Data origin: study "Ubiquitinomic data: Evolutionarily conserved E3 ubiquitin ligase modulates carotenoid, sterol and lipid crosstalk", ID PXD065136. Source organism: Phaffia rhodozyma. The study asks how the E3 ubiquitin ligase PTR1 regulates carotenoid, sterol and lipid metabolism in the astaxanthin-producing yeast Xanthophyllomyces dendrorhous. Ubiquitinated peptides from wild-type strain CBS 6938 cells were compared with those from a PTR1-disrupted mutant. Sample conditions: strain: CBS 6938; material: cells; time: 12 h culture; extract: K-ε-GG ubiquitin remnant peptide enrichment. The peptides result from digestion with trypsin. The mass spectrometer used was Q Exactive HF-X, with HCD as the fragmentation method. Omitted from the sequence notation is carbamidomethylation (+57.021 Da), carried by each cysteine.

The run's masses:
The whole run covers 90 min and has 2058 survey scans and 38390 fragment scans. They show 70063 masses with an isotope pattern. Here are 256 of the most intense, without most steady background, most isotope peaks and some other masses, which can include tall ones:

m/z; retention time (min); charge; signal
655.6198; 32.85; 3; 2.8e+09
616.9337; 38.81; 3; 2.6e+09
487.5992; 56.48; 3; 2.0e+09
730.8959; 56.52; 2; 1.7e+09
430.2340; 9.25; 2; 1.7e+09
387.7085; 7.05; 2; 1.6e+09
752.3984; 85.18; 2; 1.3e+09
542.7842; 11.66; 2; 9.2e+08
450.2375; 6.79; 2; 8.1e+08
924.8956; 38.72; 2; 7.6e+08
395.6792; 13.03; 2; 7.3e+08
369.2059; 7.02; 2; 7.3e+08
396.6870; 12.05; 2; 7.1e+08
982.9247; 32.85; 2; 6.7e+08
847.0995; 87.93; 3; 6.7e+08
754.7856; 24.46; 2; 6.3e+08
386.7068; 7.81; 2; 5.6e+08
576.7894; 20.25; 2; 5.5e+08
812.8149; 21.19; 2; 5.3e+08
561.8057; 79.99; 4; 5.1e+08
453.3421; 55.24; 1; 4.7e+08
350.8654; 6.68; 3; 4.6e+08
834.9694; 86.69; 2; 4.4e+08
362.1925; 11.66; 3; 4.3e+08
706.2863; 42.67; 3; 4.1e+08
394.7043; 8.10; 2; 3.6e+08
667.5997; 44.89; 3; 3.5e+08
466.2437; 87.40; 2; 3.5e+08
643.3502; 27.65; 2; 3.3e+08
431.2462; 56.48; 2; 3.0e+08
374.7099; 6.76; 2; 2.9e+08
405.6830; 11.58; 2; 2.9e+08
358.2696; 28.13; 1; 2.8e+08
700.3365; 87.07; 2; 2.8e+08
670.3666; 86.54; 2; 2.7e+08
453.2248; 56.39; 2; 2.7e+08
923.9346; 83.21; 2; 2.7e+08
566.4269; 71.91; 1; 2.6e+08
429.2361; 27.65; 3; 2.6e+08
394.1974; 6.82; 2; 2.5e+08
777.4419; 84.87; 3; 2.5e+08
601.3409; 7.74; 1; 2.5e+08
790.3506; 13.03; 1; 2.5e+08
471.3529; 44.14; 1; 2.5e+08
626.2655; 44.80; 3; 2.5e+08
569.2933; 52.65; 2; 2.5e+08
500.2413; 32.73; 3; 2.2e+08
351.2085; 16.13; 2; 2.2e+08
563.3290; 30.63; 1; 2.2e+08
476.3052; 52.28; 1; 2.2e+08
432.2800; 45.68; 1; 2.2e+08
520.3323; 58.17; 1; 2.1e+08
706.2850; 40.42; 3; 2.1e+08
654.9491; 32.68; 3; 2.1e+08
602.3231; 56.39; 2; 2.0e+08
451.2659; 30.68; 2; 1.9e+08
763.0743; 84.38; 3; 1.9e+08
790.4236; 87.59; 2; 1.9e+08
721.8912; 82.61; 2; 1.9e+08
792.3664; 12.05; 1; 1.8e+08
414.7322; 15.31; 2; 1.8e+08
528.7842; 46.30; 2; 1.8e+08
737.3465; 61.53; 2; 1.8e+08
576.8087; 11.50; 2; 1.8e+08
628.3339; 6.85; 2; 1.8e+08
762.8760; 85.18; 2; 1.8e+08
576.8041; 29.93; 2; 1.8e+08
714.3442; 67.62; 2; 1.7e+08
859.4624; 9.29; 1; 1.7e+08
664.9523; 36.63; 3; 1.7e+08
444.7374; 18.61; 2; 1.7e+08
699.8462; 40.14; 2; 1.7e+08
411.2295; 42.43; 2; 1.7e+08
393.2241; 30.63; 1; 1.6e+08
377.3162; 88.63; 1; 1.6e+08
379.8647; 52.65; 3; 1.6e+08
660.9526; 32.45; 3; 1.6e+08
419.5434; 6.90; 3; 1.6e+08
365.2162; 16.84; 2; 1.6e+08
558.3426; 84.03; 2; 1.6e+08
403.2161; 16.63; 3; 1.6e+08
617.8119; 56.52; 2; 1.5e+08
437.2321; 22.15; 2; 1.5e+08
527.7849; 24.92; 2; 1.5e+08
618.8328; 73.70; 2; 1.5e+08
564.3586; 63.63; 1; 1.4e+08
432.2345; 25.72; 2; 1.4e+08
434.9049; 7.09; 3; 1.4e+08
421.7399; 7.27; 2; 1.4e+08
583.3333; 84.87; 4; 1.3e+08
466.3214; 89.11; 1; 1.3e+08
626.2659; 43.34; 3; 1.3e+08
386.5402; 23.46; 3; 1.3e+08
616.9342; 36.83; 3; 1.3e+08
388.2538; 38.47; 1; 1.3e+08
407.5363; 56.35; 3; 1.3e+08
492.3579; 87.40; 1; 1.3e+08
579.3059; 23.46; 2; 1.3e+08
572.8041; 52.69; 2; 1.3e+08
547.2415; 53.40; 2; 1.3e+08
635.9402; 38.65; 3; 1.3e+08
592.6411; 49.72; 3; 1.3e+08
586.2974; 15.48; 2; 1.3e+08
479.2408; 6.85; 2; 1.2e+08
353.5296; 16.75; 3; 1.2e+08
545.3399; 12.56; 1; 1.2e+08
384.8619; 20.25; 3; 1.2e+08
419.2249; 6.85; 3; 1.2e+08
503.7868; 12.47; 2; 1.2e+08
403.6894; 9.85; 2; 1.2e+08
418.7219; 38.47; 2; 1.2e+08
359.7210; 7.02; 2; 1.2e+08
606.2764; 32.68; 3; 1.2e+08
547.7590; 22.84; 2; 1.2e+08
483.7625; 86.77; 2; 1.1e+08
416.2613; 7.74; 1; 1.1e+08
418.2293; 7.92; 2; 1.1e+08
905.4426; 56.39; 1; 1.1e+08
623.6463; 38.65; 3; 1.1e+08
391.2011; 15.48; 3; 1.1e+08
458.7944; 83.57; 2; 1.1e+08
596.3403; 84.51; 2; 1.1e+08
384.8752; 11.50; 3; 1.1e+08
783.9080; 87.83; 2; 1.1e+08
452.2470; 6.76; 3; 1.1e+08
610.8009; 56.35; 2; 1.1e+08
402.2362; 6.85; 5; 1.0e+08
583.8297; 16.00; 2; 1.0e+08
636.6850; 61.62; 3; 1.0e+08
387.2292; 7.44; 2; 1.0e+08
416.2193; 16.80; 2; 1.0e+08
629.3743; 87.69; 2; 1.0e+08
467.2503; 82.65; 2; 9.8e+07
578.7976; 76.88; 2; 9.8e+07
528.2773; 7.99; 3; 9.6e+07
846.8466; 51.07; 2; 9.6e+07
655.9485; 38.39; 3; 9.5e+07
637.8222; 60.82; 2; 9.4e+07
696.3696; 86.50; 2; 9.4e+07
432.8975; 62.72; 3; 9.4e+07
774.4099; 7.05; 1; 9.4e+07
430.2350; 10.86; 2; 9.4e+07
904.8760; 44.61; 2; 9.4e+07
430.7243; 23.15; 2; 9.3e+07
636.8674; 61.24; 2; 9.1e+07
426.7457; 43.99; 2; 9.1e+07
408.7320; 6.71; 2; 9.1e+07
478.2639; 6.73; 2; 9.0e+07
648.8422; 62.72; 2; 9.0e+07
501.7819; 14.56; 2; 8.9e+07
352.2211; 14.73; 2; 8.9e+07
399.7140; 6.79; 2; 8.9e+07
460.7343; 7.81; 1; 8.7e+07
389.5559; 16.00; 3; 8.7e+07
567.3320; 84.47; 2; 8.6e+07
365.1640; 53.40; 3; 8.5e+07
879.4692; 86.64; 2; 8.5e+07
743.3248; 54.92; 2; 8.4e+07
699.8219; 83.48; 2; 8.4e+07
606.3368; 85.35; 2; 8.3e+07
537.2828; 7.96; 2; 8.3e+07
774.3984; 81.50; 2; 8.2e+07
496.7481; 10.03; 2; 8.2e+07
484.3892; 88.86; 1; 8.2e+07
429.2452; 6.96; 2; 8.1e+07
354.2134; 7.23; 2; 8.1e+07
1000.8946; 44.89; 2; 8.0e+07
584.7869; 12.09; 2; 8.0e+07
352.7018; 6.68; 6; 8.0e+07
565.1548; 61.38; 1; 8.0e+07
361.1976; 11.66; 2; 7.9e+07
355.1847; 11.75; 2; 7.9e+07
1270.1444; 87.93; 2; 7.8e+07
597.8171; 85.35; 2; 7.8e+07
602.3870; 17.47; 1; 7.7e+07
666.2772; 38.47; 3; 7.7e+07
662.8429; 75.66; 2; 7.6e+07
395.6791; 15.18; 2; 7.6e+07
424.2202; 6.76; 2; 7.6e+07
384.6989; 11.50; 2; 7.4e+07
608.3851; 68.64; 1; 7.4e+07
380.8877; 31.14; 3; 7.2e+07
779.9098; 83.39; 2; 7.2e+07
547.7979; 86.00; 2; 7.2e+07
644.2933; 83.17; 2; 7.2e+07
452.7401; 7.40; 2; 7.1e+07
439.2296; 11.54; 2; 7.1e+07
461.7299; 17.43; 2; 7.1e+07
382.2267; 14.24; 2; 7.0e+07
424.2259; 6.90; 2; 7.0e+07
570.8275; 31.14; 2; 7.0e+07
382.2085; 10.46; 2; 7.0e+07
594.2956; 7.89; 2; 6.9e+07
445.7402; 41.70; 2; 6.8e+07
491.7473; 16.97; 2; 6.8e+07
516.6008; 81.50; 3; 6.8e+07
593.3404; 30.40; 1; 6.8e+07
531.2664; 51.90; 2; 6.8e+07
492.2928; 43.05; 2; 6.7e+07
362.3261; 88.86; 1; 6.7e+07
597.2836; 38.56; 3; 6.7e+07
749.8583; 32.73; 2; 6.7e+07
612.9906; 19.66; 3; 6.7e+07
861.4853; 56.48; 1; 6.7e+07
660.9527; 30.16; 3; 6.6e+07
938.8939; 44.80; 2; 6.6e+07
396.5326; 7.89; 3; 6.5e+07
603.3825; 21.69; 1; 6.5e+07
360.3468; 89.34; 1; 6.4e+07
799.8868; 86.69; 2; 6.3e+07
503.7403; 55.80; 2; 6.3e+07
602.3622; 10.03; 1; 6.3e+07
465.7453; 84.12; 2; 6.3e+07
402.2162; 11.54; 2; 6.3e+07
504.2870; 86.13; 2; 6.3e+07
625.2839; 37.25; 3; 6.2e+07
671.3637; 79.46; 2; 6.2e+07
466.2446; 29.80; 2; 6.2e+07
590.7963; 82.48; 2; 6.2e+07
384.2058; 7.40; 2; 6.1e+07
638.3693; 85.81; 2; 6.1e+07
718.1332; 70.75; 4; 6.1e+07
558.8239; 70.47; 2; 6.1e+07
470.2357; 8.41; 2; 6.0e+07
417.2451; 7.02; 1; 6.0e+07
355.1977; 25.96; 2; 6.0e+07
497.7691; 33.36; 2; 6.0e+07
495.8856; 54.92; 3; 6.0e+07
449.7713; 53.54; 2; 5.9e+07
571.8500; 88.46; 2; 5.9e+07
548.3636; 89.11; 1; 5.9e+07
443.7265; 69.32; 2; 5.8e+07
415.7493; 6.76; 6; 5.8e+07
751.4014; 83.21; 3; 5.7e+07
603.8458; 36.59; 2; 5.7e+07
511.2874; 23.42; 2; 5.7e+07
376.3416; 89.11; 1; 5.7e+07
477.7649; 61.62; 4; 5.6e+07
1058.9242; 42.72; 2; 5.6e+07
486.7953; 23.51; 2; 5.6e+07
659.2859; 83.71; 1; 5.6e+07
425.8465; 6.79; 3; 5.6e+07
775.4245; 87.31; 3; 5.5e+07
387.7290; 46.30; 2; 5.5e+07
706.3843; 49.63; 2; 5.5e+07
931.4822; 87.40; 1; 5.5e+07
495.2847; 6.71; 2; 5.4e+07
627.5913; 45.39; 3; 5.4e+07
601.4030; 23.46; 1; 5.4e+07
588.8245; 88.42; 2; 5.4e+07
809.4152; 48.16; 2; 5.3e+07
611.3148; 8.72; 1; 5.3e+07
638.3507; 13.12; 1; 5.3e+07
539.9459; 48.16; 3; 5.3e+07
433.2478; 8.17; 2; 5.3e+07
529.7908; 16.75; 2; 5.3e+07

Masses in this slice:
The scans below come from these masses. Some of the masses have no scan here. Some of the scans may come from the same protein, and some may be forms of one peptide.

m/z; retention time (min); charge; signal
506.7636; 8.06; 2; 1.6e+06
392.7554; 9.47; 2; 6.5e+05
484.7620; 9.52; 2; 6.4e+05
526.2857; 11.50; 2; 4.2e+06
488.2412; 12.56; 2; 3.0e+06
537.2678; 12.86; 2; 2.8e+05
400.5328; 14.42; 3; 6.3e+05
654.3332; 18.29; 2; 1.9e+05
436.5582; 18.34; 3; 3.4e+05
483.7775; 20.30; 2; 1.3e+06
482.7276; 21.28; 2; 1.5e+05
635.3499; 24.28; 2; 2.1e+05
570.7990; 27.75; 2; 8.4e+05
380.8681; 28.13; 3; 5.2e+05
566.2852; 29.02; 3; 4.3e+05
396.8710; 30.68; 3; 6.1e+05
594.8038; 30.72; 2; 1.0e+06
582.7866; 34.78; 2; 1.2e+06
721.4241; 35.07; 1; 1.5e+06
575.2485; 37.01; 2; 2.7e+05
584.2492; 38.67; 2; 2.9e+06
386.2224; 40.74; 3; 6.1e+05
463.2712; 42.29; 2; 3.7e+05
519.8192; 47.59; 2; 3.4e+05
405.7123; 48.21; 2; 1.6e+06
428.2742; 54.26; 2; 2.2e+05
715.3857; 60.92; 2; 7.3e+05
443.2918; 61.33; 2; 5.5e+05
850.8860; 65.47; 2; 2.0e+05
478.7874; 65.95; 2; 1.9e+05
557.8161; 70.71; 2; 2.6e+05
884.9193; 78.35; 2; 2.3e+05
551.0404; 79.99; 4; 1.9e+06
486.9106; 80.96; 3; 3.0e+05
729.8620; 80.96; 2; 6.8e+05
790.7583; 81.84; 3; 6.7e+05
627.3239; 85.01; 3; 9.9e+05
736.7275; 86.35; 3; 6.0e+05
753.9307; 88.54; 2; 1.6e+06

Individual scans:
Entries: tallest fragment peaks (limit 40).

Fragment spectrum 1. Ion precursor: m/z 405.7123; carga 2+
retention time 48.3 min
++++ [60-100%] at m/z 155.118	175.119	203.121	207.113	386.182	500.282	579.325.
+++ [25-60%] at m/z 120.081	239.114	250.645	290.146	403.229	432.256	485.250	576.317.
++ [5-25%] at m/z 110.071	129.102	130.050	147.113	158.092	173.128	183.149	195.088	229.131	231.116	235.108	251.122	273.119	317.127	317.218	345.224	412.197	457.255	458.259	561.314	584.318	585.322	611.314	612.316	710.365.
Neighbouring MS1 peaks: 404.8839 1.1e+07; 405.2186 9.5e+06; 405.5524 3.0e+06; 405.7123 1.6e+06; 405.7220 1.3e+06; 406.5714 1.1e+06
Identified fragments: 147.113: y1 +K, 317.218: y3 +GL, 576.317: y5 +MQ, 235.108: b2 +SF, 129.102: y1-18, 207.113: a2, 120.081: imm F
Best hit: SFMQGLK, probability 0.85

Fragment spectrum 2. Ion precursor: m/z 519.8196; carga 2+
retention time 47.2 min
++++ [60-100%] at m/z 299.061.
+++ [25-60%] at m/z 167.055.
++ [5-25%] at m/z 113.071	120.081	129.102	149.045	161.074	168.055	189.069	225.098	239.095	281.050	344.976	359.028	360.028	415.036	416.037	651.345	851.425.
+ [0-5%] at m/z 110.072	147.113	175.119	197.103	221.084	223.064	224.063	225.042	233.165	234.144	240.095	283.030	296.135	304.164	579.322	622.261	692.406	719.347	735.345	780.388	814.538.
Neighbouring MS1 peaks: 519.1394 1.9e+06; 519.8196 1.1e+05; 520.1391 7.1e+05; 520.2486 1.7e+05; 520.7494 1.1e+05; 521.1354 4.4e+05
Identified fragments: 147.113: y1 +K, 234.144: y2 +S, 814.538: y8, 225.098: b2 +SH, 296.135: b3 +A, 579.322: b6 +VAL, 692.406: b7 +L, 129.102: y1-18, 197.103: a2, 110.072: imm H
Best hit: SHAVALLLSK, probability 0.90

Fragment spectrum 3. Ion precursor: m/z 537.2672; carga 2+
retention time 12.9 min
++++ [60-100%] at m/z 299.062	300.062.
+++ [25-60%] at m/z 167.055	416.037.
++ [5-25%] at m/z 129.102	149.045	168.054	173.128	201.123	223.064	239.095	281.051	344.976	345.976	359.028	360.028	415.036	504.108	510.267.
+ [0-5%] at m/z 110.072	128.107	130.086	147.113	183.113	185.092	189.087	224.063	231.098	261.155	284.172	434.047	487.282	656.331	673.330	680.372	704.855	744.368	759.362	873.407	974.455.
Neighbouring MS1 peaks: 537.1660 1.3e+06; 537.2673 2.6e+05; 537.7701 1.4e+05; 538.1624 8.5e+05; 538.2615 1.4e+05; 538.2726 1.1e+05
Identified fragments: 147.113: y1 +K, 284.172: y2 +H, 510.267: y4 +PE, 673.330: y5 +Y, 744.368: y6 +A, 873.407: y7 +E, 974.455: y8 +T, 201.123: b2 +VT, 129.102: y1-18, 130.086: y1-17, 183.113: b2-18, 173.128: a2, 110.072: imm H
Best hit: VTEAYPEHK, probability 0.90

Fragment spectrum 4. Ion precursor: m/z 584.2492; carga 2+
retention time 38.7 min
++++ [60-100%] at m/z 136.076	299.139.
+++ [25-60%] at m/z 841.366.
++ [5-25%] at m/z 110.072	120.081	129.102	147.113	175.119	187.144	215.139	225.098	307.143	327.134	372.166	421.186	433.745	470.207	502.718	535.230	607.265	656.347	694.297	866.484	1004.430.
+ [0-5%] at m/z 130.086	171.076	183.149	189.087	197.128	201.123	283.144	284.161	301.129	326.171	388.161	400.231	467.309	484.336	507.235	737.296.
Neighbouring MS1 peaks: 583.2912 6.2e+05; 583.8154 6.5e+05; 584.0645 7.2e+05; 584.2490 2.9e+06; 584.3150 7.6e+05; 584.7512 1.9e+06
Identified fragments: 147.113: y1 +K, 307.143: y2 +C, 470.207: y3 +Y, 607.265: y4 +H, 694.297: y5 +S, 841.366: y6 +F, 421.186: y6^2+, 1004.430: y7 +Y, 502.718: y7^2+, 327.134: b2 +YY, 129.102: y1-18, 130.086: y1-17, 299.139: a2, 225.098: int(SH), 301.129: int(HY), 372.166: int(FSH), 388.161: int(SHY), 535.230: int(YFSH), 110.072: imm H, 120.081: imm F, 136.076: imm Y
Best hit: YYFSHYCK, probability 0.99

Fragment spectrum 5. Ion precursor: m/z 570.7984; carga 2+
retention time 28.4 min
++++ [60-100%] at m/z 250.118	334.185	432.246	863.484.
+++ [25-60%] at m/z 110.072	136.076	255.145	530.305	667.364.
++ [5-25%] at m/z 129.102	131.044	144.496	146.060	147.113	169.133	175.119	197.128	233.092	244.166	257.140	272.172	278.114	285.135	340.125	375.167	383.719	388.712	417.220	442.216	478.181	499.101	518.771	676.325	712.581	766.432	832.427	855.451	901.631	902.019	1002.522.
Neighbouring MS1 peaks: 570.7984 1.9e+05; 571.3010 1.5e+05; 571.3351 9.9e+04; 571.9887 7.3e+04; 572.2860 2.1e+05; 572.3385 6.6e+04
Identified fragments: 175.119: y1 +R, 417.220: y3 +QN, 530.305: y4 +L, 667.364: y5 +H, 334.185: y5^2+, 766.432: y6 +V, 383.719: y6^2+, 863.484: y7 +P, 432.246: y7^2+, 278.114: b2 +NY, 375.167: b3 +P, 257.140: y4-17^2+, 250.118: a2, 169.133: int(PV-28), 197.128: int(PV), 110.072: imm H, 136.076: imm Y
Best hit: NYPVHLQNR, probability 0.99

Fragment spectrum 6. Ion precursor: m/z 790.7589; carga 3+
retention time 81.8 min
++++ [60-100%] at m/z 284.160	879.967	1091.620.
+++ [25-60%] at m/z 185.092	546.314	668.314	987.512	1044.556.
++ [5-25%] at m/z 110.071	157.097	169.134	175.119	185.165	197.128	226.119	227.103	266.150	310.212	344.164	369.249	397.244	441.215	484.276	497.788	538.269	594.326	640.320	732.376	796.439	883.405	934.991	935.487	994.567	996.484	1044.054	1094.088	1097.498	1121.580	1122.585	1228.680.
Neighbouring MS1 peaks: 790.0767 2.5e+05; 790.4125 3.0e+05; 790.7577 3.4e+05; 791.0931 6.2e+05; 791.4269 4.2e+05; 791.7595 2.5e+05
Identified fragments: 175.119: y1 +R, 994.567: y9, 497.788: y9^2+, 1091.620: y10 +P, 546.314: y10^2+, 1228.680: y11 +H, 879.967: y16^2+, 987.512: y18^2+ +SQ, 1044.054: y19^2+ +I, 185.092: b2 +SP, 284.160: b3 +V, 397.244: b4 +I, 484.276: b5 +S, 640.320: b12^2+, 934.991: y17-18^2+, 935.487: y17-17^2+, 266.150: b3-18, 594.326: b6-18, 157.097: a2, 369.249: a4, 169.134: int(PV-28), 197.128: int(PV), 226.119: int(QP), 310.212: int(PVI), 668.314: int(PSQAFH), 110.071: imm H, 1044.556: y19^2+ 13C
Best hit: SPVISQPSQAFHPPPLNSPLTR, probability 0.90

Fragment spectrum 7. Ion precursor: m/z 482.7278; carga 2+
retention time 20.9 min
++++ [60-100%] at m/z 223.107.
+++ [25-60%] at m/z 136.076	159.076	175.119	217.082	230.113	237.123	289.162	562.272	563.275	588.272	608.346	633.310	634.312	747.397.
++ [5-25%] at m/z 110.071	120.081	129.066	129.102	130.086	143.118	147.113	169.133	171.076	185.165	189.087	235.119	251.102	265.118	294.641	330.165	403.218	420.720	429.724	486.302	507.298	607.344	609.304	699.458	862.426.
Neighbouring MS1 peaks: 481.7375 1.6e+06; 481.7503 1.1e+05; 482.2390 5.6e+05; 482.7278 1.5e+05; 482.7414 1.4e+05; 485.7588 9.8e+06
Identified fragments: 175.119: y1 +R, 289.162: y2 +N, 588.272: y5 +PSN[+0.9840], 294.641: y5^2+, 159.076: b2 +TG, 230.113: b3 +A, 120.081: imm F
Best hit: TGAFPSN[+0.9840]NR, probability 0.95

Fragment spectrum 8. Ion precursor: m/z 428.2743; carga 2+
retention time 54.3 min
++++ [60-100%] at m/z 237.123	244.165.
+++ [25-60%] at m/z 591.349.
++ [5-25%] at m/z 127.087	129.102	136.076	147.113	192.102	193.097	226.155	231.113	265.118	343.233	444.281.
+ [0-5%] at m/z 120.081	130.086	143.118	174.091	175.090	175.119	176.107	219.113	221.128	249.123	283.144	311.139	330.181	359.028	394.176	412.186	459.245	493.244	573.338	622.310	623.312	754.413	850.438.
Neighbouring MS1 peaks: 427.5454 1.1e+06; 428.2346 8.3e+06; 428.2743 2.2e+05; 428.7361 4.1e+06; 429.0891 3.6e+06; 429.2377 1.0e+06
Identified fragments: none
Best hit: unknown
Some peaks fit a peptide that may have been co-isolated: TYFTVPK (2+), giving 147.113: y1, 244.165: y2, 265.118: b2, 343.233: y3, 412.186: b3, 444.281: y4, 591.349: y5, 754.413: y6

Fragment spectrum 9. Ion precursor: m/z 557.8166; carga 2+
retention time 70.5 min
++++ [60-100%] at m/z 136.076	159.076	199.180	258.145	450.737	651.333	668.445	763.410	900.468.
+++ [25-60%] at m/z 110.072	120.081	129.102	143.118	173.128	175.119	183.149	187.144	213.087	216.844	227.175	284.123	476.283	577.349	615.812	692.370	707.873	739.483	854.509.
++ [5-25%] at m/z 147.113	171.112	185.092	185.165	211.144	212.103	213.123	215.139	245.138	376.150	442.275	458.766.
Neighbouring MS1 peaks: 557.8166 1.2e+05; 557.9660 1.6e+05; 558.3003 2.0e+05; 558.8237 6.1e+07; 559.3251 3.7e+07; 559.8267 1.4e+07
Identified fragments: 175.119: y1 +R, 668.445: y6, 739.483: y7 +A, 854.509: y8 +D, 476.283: y9^2+ +P, 376.150: b3 +YPD, 284.123: int(PDA), 136.076: imm Y
Best hit: YPDAPAILVR, probability 0.99

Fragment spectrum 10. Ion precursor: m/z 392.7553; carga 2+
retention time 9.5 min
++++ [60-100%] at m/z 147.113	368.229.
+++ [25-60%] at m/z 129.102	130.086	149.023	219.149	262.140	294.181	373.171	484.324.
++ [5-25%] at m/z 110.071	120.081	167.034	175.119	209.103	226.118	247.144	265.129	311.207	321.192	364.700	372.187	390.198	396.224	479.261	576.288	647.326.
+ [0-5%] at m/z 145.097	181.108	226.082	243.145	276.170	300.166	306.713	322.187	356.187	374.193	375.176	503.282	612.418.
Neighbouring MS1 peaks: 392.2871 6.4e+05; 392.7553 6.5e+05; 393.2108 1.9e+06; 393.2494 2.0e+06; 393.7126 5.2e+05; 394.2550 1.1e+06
Identified fragments: 175.119: y1 +R, 484.324: y4 +PVL, 612.418: y5 +K, 306.713: y5^2+, 145.097: a2
Best hit: TAKPVLR, probability 0.90

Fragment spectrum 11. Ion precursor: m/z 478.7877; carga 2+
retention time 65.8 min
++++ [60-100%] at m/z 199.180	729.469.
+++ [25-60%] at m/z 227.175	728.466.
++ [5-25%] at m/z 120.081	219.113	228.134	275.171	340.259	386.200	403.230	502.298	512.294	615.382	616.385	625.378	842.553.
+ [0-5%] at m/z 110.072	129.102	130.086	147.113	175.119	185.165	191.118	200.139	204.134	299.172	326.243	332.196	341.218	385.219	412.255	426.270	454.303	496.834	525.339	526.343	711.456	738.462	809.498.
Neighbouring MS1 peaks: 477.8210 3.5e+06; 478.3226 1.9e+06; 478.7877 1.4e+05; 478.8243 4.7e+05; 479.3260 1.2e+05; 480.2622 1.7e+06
Identified fragments: 175.119: y1 +R, 512.294: y4 +SHL, 625.378: y5 +L, 738.462: y6 +L, 809.498: y7 +A, 219.113: b2 +FA, 332.196: b3 +L, 191.118: a2, 110.072: imm H, 120.081: imm F
Best hit: FALLSHLR, probability 0.90
Likely co-fragmented peptide: IILLVQAGK (2+), giving 147.113: y1, 204.134: y2, 227.175: b2, 275.171: y3, 340.259: b3, 403.230: y4, 502.298: y5, 615.382: y6, 728.466: y7

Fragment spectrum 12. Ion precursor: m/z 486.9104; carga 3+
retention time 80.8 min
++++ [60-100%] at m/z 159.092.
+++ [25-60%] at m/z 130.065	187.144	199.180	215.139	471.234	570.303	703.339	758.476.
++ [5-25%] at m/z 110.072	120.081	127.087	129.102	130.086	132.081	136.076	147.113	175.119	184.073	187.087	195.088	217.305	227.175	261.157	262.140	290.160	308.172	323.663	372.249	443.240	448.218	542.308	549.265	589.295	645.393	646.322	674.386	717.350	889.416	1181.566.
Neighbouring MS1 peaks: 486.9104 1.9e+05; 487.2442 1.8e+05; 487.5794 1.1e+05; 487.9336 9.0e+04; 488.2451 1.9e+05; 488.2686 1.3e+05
Identified fragments: 147.113: y1 +K, 262.140: y2 +D, 448.218: y3 +W, 549.265: y4 +T, 646.322: y5 +P, 323.663: y5^2+, 703.339: y6 +G, 889.416: y7 +W, 195.088: b2 +HG, 308.172: b3 +L, 471.234: b4 +Y, 570.303: b5 +V, 129.102: y1-18, 130.086: y1-17, 290.160: b3-18, 443.240: a4, 542.308: a5, 110.072: imm H, 136.076: imm Y, 159.092: imm W
Best hit: HGLYVWGPTWDK, probability 0.99

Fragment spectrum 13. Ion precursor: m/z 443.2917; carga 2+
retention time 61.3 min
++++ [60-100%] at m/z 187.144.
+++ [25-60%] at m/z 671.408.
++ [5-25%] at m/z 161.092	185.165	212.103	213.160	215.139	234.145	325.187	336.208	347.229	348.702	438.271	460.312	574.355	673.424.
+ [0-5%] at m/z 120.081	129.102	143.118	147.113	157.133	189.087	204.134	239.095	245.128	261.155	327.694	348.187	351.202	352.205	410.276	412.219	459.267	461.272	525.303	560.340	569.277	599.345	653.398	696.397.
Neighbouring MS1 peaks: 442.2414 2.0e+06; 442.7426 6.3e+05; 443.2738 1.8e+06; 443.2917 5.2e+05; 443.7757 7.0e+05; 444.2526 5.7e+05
Identified fragments: 147.113: y1 +K, 204.134: y2 +G, 261.155: y3 +G, 348.187: y4 +S, 461.272: y5 +L, 560.340: y6 +V, 673.424: y7 +L, 213.160: b2 +VL, 129.102: y1-18, 185.165: a2
Best hit: VLLVLSGGK, probability 0.90
Likely co-fragmented peptide: TLPNLLSK (2+), giving 215.139: b2, 234.145: y2, 347.229: y3, 460.312: y4, 574.355: y5, 671.408: y6

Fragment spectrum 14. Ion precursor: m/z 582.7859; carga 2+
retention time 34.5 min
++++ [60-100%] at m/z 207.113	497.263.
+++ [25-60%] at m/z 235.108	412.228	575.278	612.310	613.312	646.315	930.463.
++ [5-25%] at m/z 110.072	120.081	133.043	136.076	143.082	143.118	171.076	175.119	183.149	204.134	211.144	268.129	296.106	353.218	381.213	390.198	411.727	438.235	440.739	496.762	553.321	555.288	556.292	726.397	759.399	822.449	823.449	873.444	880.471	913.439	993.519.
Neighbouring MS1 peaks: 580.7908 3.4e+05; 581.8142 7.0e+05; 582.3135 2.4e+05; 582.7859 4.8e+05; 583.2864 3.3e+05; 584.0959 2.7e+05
Identified fragments: 204.134: y2 +GK, 390.198: y4 +GE, 575.278: y6 +GQ, 646.315: y7 +A, 759.399: y8 +L, 873.444: y9 +N, 930.463: y10 +G, 235.108: b2 +SF, 913.439: y10-17, 207.113: a2, 120.081: imm F
Best hit: SFGNLAGQGEGK, probability 0.99

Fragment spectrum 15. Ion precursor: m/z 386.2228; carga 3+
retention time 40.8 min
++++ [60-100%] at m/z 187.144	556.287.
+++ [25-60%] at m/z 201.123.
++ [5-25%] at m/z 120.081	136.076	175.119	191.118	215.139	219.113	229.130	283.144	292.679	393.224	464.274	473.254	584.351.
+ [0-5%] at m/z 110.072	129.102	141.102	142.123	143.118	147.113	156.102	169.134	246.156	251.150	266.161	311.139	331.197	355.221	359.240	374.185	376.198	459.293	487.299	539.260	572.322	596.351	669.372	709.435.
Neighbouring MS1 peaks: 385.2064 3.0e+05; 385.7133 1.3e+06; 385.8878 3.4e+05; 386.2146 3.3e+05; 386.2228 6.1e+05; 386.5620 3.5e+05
Identified fragments: 147.113: y1 +K, 331.197: y3 +PS, 459.293: y4 +K, 596.351: y5 +H, 709.435: y6 +L, 355.221: y6^2+, 464.274: y8^2+ +AF, 129.102: y1-18, 201.123: a2, 110.072: imm H, 120.081: imm F
Best hit: DIAFLHKPSK with an M+1 precursor, probability 0.90

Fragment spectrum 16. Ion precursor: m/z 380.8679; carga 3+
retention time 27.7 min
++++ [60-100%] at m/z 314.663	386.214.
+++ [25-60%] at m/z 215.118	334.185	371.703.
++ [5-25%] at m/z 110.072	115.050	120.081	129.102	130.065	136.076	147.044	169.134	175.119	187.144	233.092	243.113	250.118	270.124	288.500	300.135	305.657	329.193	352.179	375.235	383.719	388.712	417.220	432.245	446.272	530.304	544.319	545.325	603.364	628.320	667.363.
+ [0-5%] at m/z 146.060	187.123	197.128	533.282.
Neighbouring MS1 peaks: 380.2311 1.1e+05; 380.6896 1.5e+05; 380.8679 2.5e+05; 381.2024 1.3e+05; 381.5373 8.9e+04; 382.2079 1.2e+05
The same neutral mass as scan 5, at another charge. Recurring here: scan 5's y1, y3, y4, y5, y5^2+, y6^2+ and y7^2+.
Identified fragments: 175.119: y1 +R, 417.220: y3 +QN, 530.304: y4 +L, 667.363: y5 +H, 334.185: y5^2+, 383.719: y6^2+ +V, 432.245: y7^2+ +P, 288.500: y7^3+, 250.118: a2, 110.072: imm H, 136.076: imm Y
Best hit: NYPVHLQNR, probability 0.99

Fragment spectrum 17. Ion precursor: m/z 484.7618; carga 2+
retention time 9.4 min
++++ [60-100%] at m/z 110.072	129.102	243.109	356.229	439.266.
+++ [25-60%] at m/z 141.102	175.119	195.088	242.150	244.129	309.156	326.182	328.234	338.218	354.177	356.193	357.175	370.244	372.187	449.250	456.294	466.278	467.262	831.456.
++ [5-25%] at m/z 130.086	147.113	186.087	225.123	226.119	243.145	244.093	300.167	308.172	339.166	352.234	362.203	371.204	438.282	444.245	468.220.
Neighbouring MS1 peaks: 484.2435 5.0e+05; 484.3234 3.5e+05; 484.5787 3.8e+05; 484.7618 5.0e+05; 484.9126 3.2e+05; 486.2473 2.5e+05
Identified fragments: 147.113: y1 +K, 362.203: y4 +TGG, 831.456: y9, 195.088: b2 +HG, 129.102: y1-18, 130.086: y1-17, 243.145: y3-18, 244.129: y3-17, 110.072: imm H
Best hit: HGAVIETGGK, probability 0.80

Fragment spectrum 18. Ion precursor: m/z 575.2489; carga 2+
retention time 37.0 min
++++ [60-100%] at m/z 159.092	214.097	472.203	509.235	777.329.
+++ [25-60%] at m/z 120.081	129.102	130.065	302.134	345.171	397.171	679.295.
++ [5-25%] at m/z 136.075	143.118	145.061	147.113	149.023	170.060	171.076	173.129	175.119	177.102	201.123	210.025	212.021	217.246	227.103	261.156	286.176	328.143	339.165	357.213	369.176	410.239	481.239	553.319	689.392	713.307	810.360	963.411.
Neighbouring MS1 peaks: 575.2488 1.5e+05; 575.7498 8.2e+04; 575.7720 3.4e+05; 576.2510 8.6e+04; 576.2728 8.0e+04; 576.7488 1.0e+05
Identified fragments: 147.113: y1 +K, 261.156: y2 +N, 777.329: y7, 963.411: y8 +W, 129.102: y1-18, 345.171: a2, 159.092: imm W
Best hit: WWGGCNQNK, probability 0.99

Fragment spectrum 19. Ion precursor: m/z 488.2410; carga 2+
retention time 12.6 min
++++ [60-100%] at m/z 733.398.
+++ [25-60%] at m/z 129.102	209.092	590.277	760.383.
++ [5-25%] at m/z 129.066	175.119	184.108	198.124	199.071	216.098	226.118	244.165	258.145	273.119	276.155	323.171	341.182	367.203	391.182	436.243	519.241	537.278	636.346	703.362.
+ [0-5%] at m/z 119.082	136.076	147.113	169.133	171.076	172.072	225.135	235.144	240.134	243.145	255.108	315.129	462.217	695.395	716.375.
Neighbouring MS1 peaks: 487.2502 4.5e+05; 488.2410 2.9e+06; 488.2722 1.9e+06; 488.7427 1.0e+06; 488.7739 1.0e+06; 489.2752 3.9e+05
Identified fragments: 147.113: y1 +K, 276.155: y2 +E, 391.182: y3 +D, 462.217: y4 +A, 519.241: y5 +G, 590.277: y6 +A, 703.362: y7 +L, 760.383: y8 +G, 216.098: b2 +TN, 273.119: b3 +G, 129.102: y1-18, 258.145: y2-18, 199.071: b2-17, 255.108: b3-18, 315.129: int(AGAD)
Best hit: TNGLAGADEK, probability 0.99

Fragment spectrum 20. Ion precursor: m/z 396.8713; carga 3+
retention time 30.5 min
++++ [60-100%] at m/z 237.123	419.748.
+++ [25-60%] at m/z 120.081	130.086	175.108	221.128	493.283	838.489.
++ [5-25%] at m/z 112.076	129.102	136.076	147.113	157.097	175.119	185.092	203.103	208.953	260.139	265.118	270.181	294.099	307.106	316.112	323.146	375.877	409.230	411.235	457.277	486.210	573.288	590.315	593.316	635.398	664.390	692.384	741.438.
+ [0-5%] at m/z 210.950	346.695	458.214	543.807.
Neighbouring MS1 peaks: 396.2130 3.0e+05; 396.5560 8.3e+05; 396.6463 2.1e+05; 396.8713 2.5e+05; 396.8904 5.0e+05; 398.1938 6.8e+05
Identified fragments: 147.113: y1 +K, 590.315: y5, 323.146: b4, 486.210: b5 +Y, 129.102: y1-18, 130.086: y1-17, 573.288: y5-17, 458.214: a5, 136.076: imm Y
Best hit: GHGAYLNESIK, probability 0.90

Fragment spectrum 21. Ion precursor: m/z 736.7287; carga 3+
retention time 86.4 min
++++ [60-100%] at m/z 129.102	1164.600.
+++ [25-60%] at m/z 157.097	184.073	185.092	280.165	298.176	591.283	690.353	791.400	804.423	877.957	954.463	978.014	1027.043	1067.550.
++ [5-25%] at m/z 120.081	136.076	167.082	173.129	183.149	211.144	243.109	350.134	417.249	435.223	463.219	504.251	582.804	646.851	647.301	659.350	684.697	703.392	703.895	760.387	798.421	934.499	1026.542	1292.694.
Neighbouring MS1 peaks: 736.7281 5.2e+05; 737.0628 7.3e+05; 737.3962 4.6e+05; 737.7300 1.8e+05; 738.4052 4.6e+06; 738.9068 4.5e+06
Identified fragments: 504.251: y4, 591.283: y5 +S, 690.353: y6 +V, 791.400: y7 +T, 954.463: y8 +Y, 1067.550: y9 +L, 1164.600: y10 +P, 582.804: y10^2+, 1292.694: y11 +K, 646.851: y11^2+, 703.392: y12^2+ +I, 804.423: y14^2+ +SD, 877.957: y15^2+ +F, 934.499: y16^2+ +L, 978.014: y17^2+ +S, 1026.542: y18^2+ +P, 684.697: y18^3+, 157.097: b2 +GV, 129.102: a2, 167.082: int(PS-18), 183.149: int(PL-28), 185.092: int(PS), 211.144: int(PL), 243.109: int(QN), 280.165: int(PSL-18), 298.176: int(PSL), 350.134: int(FSD), 435.223: int(SLFS), 463.219: int(LFSD), 647.301: int(PSLFSD), 120.081: imm F, 136.076: imm Y, 703.895: y12^2+ 13C, 1027.043: y18^2+ 13C
Best hit: GVPSLFSDIKPLYTVSSQNR, probability 0.99

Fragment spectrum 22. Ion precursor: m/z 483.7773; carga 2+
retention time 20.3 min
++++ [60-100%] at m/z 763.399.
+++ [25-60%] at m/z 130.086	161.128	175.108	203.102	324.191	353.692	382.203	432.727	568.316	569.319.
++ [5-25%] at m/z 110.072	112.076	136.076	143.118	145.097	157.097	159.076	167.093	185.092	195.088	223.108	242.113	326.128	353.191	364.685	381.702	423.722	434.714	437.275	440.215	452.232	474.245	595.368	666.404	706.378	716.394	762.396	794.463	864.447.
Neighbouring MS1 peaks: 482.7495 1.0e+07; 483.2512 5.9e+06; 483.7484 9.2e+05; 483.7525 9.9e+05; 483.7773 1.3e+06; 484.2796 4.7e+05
Identified fragments: 595.368: y5, 666.404: y6 +A, 794.463: y7 +Q, 145.097: a2, 110.072: imm H
Best hit: TAQAIGLHR, probability 0.90

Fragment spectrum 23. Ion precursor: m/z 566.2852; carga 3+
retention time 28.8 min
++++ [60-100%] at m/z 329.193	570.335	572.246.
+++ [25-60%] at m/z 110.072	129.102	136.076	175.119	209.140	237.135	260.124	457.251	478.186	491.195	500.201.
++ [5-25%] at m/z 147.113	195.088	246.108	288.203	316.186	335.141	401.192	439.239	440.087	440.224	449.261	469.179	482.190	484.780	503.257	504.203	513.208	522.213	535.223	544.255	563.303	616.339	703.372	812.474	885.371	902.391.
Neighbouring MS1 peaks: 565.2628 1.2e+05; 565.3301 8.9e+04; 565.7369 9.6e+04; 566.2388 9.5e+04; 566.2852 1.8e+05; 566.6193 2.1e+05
Identified fragments: 175.119: y1 +R, 329.193: y3 +PG, 457.251: y4 +Q, 570.335: y5 +I, 812.474: y6 +K[+114.0429], 563.303: y9^2+ +PSE, 237.135: b2 +HV, 572.246: b5 +DGY, 885.371: b8 +PSE, 439.239: y4-18, 440.224: y4-17, 209.140: a2, 544.255: a5, 110.072: imm H, 136.076: imm Y
Best hit: HVDGYPSEK[+114.0429]IQPGR, probability 0.99

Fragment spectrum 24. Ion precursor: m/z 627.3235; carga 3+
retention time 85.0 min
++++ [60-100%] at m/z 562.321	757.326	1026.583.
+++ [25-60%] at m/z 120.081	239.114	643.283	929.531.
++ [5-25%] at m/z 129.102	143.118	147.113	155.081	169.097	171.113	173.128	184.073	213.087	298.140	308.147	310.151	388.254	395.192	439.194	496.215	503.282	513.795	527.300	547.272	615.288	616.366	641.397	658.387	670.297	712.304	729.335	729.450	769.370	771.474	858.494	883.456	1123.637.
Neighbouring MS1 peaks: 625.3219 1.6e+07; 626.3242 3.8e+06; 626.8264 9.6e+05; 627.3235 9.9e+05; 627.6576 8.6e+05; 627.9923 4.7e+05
Identified fragments: 147.113: y1 +K, 388.254: y3 +QL, 503.282: y4 +D, 616.366: y5 +L, 729.450: y6 +L, 858.494: y7 +E, 929.531: y8 +A, 1026.583: y9 +P, 513.795: y9^2+, 1123.637: y10 +P, 562.321: y10^2+, 239.114: b2 +TH, 310.151: b3 +A, 439.194: b4 +E, 496.215: b5 +G, 643.283: b6 +F, 757.326: b7 +N, 129.102: y1-18, 615.288: a6, 729.335: a7, 169.097: int(PA), 298.140: int(PAE), 395.192: int(PPAE), 120.081: imm F
Best hit: THAEGFNPPAELLDQLK, probability 0.99

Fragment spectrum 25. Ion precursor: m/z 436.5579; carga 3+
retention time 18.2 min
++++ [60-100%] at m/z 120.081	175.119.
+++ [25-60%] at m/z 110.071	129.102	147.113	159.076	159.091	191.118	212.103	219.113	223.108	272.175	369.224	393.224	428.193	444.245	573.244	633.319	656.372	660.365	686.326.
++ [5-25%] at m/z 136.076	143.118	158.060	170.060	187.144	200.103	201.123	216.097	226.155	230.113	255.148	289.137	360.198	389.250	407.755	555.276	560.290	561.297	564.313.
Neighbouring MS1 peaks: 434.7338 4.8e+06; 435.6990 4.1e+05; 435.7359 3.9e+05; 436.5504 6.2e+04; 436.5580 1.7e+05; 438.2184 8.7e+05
Identified fragments: 147.113: y1 +K, 389.250: y2 +K[+114.0429], 633.319: y4 +DE, 219.113: b2 +FA, 129.102: y1-18, 191.118: a2, 120.081: imm F
Best hit: FAAQTGVDEK[+114.0429]K, probability 0.90

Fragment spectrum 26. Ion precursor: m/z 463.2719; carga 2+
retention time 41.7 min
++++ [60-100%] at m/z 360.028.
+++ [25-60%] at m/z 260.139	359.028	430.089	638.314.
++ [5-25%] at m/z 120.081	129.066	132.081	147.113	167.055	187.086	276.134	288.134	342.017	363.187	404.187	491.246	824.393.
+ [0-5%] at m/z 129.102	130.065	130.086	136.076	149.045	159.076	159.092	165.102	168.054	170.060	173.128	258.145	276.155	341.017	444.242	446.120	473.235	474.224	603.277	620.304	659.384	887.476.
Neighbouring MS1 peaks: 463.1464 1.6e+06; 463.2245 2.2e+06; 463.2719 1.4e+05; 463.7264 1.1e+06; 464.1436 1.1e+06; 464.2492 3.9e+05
Identified fragments: 147.113: y1 +K, 129.102: y1-18, 130.086: y1-17, 173.128: a2
Best hit: SIPSPLPSK, probability 0.30
Likely co-fragmented peptide: TWFQSEK (2+), giving 276.155: y2, 288.134: b2, 363.187: y3, 491.246: y4, 638.314: y5, 824.393: y6

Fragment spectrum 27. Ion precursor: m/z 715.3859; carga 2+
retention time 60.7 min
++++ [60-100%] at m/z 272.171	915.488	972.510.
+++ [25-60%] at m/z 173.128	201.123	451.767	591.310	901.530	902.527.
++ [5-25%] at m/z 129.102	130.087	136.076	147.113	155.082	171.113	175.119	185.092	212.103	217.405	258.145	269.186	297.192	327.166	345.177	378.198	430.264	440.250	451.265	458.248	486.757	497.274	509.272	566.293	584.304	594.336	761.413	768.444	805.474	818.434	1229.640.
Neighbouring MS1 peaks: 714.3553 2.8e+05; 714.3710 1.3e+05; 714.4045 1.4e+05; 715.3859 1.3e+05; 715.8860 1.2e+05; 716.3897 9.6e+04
Identified fragments: 147.113: y1 +K, 378.198: y4 +SGS, 591.310: y7 +GGV, 761.413: y9 +GI, 818.434: y10 +G, 915.488: y11 +P, 458.248: y11^2+, 972.510: y12 +G, 486.757: y12^2+, 1229.640: y15 +SGL, 201.123: b2 +SL, 345.177: b4 +SG, 129.102: y1-18, 130.087: y1-17, 327.166: b4-18, 440.250: b5-18, 497.274: b6-18, 173.128: a2, 155.082: int(GP), 171.113: int(GL), 212.103: int(GPG), 258.145: int(LSG)
Best hit: SLSGLGPGGIGGVSGSK, probability 0.98

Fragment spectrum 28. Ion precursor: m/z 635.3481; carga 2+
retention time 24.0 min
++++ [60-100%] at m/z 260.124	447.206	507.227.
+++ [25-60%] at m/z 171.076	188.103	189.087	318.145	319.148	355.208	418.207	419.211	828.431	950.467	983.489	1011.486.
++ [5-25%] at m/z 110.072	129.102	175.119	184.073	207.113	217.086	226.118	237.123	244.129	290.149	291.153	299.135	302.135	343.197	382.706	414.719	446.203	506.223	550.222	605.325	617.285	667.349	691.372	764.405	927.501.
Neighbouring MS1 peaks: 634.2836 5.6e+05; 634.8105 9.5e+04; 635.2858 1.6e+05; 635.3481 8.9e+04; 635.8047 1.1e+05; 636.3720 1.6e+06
Identified fragments: 175.119: y1 +R, 691.372: y7, 828.431: y8 +H, 414.719: y8^2+, 927.501: y9 +V, 244.129: b3 +GSV, 343.197: b4 +V, 226.118: b3-18, 110.072: imm H
Best hit: GSVVVHTVSAGTR, probability 0.90

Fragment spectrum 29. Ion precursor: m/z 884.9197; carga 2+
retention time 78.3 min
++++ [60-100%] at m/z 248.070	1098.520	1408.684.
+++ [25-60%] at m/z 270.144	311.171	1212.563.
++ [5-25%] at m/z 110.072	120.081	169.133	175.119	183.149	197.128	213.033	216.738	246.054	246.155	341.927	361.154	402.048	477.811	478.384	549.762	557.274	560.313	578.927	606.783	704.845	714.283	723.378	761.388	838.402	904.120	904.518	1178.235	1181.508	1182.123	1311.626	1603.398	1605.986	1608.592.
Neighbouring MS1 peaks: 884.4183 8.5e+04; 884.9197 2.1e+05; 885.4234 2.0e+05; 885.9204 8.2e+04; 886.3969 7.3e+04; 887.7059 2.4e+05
Identified fragments: 175.119: y1 +R, 246.155: y2 +A, 560.313: y5 +SQV, 723.378: y6 +Y, 838.402: y7 +D, 1098.520: y9 +PY, 549.762: y9^2+, 1212.563: y10 +N, 606.783: y10^2+, 1311.626: y11 +V, 1408.684: y12 +P, 704.845: y12^2+, 761.388: y13^2+ +L, 248.070: b2 +SC, 361.154: b3 +L, 557.274: b5 +PV, 169.133: int(PV-28), 197.128: int(PV), 311.171: int(PVN)
Best hit: SCLPVNPYDYSQVAR, probability 0.99

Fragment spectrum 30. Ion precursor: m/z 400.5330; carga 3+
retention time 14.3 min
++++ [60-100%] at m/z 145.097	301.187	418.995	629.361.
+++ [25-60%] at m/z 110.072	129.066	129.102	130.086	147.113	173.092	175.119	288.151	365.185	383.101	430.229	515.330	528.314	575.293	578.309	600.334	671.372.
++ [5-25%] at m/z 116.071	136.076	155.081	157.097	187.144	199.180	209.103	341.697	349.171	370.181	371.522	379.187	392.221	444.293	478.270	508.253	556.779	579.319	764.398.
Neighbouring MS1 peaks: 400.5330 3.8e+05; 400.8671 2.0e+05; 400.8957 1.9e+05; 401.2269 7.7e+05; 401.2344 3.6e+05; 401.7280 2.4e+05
Identified fragments: 147.113: y1 +K, 365.185: y3 +SM, 478.270: y4 +I, 579.319: y5 +T, 764.398: y7 +GQ, 508.253: y9^2+ +NH, 556.779: y10^2+ +P, 371.522: y10^3+, 129.102: y1-18, 130.086: y1-17, 157.097: a2, 110.072: imm H
Best hit: SPNHGQTISMK, probability 0.99

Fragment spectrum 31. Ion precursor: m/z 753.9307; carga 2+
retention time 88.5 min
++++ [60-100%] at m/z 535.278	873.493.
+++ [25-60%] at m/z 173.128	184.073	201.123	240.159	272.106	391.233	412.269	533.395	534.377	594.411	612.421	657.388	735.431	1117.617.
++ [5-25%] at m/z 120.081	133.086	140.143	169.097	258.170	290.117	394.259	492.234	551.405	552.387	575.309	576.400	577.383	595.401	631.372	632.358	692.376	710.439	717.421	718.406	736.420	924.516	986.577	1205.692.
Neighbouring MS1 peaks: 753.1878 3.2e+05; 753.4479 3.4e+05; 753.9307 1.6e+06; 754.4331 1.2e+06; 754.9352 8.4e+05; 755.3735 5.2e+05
Identified fragments: 391.233: y3 +PFK, 924.516: y8, 1205.692: y11 +PAI, 201.123: b2 +SI, 173.128: a2, 120.081: imm F
Best hit: SITPAISIFSVPFK, probability 0.90

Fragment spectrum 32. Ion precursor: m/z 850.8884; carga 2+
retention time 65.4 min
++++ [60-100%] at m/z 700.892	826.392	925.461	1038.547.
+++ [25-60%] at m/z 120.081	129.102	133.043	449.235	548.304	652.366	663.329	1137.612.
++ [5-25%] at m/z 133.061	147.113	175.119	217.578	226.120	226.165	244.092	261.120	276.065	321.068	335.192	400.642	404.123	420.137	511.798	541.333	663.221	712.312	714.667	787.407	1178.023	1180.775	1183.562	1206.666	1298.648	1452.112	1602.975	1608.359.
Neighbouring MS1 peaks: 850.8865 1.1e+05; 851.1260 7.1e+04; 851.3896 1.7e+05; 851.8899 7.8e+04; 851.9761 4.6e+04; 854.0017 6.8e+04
Identified fragments: 147.113: y1 +K, 335.192: y3 +ST, 449.235: y4 +N, 548.304: y5 +V, 663.329: y6 +D, 826.392: y7 +Y, 925.461: y8 +V, 1038.547: y9 +L, 1137.612: y10 +V, 244.092: b3 +GAD, 404.123: b4 +C, 663.221: b6 +CV, 129.102: y1-18, 276.065: int(DC), 321.068: int(CC), 420.137: int(CCV), 133.043: imm C(cam)
Best hit: GADCCVLVYDVNSTK, probability 0.99

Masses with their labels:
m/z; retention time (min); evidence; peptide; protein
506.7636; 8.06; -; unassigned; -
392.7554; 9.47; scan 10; TAKPVLR; MDE1
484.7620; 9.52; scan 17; HGAVIETGGK (uncertain); Uncharacterized protein (A0A0F7SM82), if the peptide is right
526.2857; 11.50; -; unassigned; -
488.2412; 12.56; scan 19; TNGLAGADEK; Uncharacterized protein (A0A0F7SM82)
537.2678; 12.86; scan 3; VTEAYPEHK; Inositol-1-monophosphatase (A0A0F7SG91)
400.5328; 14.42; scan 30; SPNHGQTISMK; N-terminal acetyltransferase (A0A0F7SQ76)
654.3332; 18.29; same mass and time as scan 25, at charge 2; FAAQTGVDEK[+114.0429]K; Inositol-1-monophosphatase (A0A0F7SG91)
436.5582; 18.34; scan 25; FAAQTGVDEK[+114.0429]K; Inositol-1-monophosphatase (A0A0F7SG91)
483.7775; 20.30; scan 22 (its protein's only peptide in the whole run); TAQAIGLHR; Zn(2)-C6 fungal-type DNA-binding domain (A0A0F7SEG0) (rests on one peptide)
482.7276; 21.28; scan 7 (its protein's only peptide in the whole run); TGAFPSN[+0.9840]NR; Phox/Bem1p (A0A0F7SX93) (rests on one peptide)
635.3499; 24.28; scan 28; GSVVVHTVSAGTR; Trehalose-6-phosphate synthase component TPS1 and related subunits (A0A0F7SYJ8)
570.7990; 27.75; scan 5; NYPVHLQNR; N-terminal acetyltransferase (A0A0F7SQ76)
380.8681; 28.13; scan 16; NYPVHLQNR; N-terminal acetyltransferase (A0A0F7SQ76)
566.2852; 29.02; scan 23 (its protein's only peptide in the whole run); HVDGYPSEK[+114.0429]IQPGR; Uncharacterized protein (A0A0F7SW33) (rests on one peptide)
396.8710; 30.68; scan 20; GHGAYLNESIK; Inositol-1-monophosphatase (A0A0F7SG91)
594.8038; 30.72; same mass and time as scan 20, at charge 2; GHGAYLNESIK; Inositol-1-monophosphatase (A0A0F7SG91)
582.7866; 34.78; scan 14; SFGNLAGQGEGK; Inositol-1-monophosphatase (A0A0F7SG91)
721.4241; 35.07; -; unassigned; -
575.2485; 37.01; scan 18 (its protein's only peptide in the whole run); WWGGCNQNK; COX assembly mitochondrial protein (A0A0F7SQN7) (rests on one peptide)
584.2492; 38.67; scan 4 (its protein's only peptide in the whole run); YYFSHYCK; PhoD-like phosphatase domain-containing protein (A0A0F7SJW1) (rests on one peptide)
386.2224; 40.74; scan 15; DIAFLHKPSK with an M+1 precursor; Uncharacterized protein (A0A0F7SM82)
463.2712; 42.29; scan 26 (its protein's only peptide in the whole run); SIPSPLPSK (only a guess); Shr3 amino acid permease chaperone (A0A0F7SQM7), if the peptide is right (rests on one peptide)
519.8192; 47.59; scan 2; SHAVALLLSK; Trehalose-6-phosphate synthase component TPS1 and related subunits (A0A0F7SYJ8)
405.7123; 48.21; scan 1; SFMQGLK; N-terminal acetyltransferase (A0A0F7SQ76)
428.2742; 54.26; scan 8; unassigned; -
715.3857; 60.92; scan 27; SLSGLGPGGIGGVSGSK; Trehalose-6-phosphate synthase component TPS1 and related subunits (A0A0F7SYJ8)
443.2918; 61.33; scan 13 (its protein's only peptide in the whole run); VLLVLSGGK; Phox/Bem1p (A0A0F7SX93) (rests on one peptide)
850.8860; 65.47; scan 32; GADCCVLVYDVNSTK; Rab small monomeric gtpase (A0A0F7SMU8)
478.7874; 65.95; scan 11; FALLSHLR; Fog: zn-finger (A0A0F7SRE8)
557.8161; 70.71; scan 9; YPDAPAILVR; MDE1
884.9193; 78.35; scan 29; SCLPVNPYDYSQVAR; Trehalose-6-phosphate synthase component TPS1 and related subunits (A0A0F7SYJ8)
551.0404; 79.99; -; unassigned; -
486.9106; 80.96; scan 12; HGLYVWGPTWDK; MDE1
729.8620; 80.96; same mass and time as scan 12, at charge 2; HGLYVWGPTWDK; MDE1
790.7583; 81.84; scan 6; SPVISQPSQAFHPPPLNSPLTR; Trehalose-6-phosphate synthase component TPS1 and related subunits (A0A0F7SYJ8)
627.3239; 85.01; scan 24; THAEGFNPPAELLDQLK; Trehalose-6-phosphate synthase component TPS1 and related subunits (A0A0F7SYJ8)
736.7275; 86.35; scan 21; GVPSLFSDIKPLYTVSSQNR; N-terminal acetyltransferase (A0A0F7SQ76)
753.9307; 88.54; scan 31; SITPAISIFSVPFK; Uncharacterized protein (A0A0F7SM82)

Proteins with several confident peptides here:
- Scans 1, 5, 16, 21 and 30: 4 peptides of N-terminal acetyltransferase (A0A0F7SQ76, Phaffia rhodozyma). These scans cover residues 44-54, 115-121, 142-150 and 342-361 of its 893 residues.
- Scans 2, 6, 24, 27, 28 and 29: 6 peptides of Trehalose-6-phosphate synthase component TPS1 and related subunits (A0A0F7SYJ8, Phaffia rhodozyma). These scans cover residues 101-117, 253-274, 694-708, 799-815, 962-971 and 1020-1032 of its 1056 residues.
- Scans 3, 14, 20 and 25: 4 peptides of Inositol-1-monophosphatase (A0A0F7SG91, Phaffia rhodozyma). These scans cover residues 62-72, 93-101, 171-181 and 218-229 of its 332 residues.
- Scans 7 and 13: 2 peptides of Phox/Bem1p (A0A0F7SX93, Phaffia rhodozyma). These scans cover residues 63-71 and 591-599 of its 737 residues.
- Scans 9, 10 and 12: 3 peptides of Methylthioribulose-1-phosphate dehydratase (MDE1, A0A0F7SL87, Phaffia rhodozyma). These scans cover residues 192-201, 203-214 and 606-612 of its 825 residues.
- Scans 15, 19 and 31: 3 peptides of Uncharacterized protein (A0A0F7SM82, Phaffia rhodozyma). These scans cover residues 8-21, 112-121 and 140-149 of its 244 residues. Scan 17 may belong here too.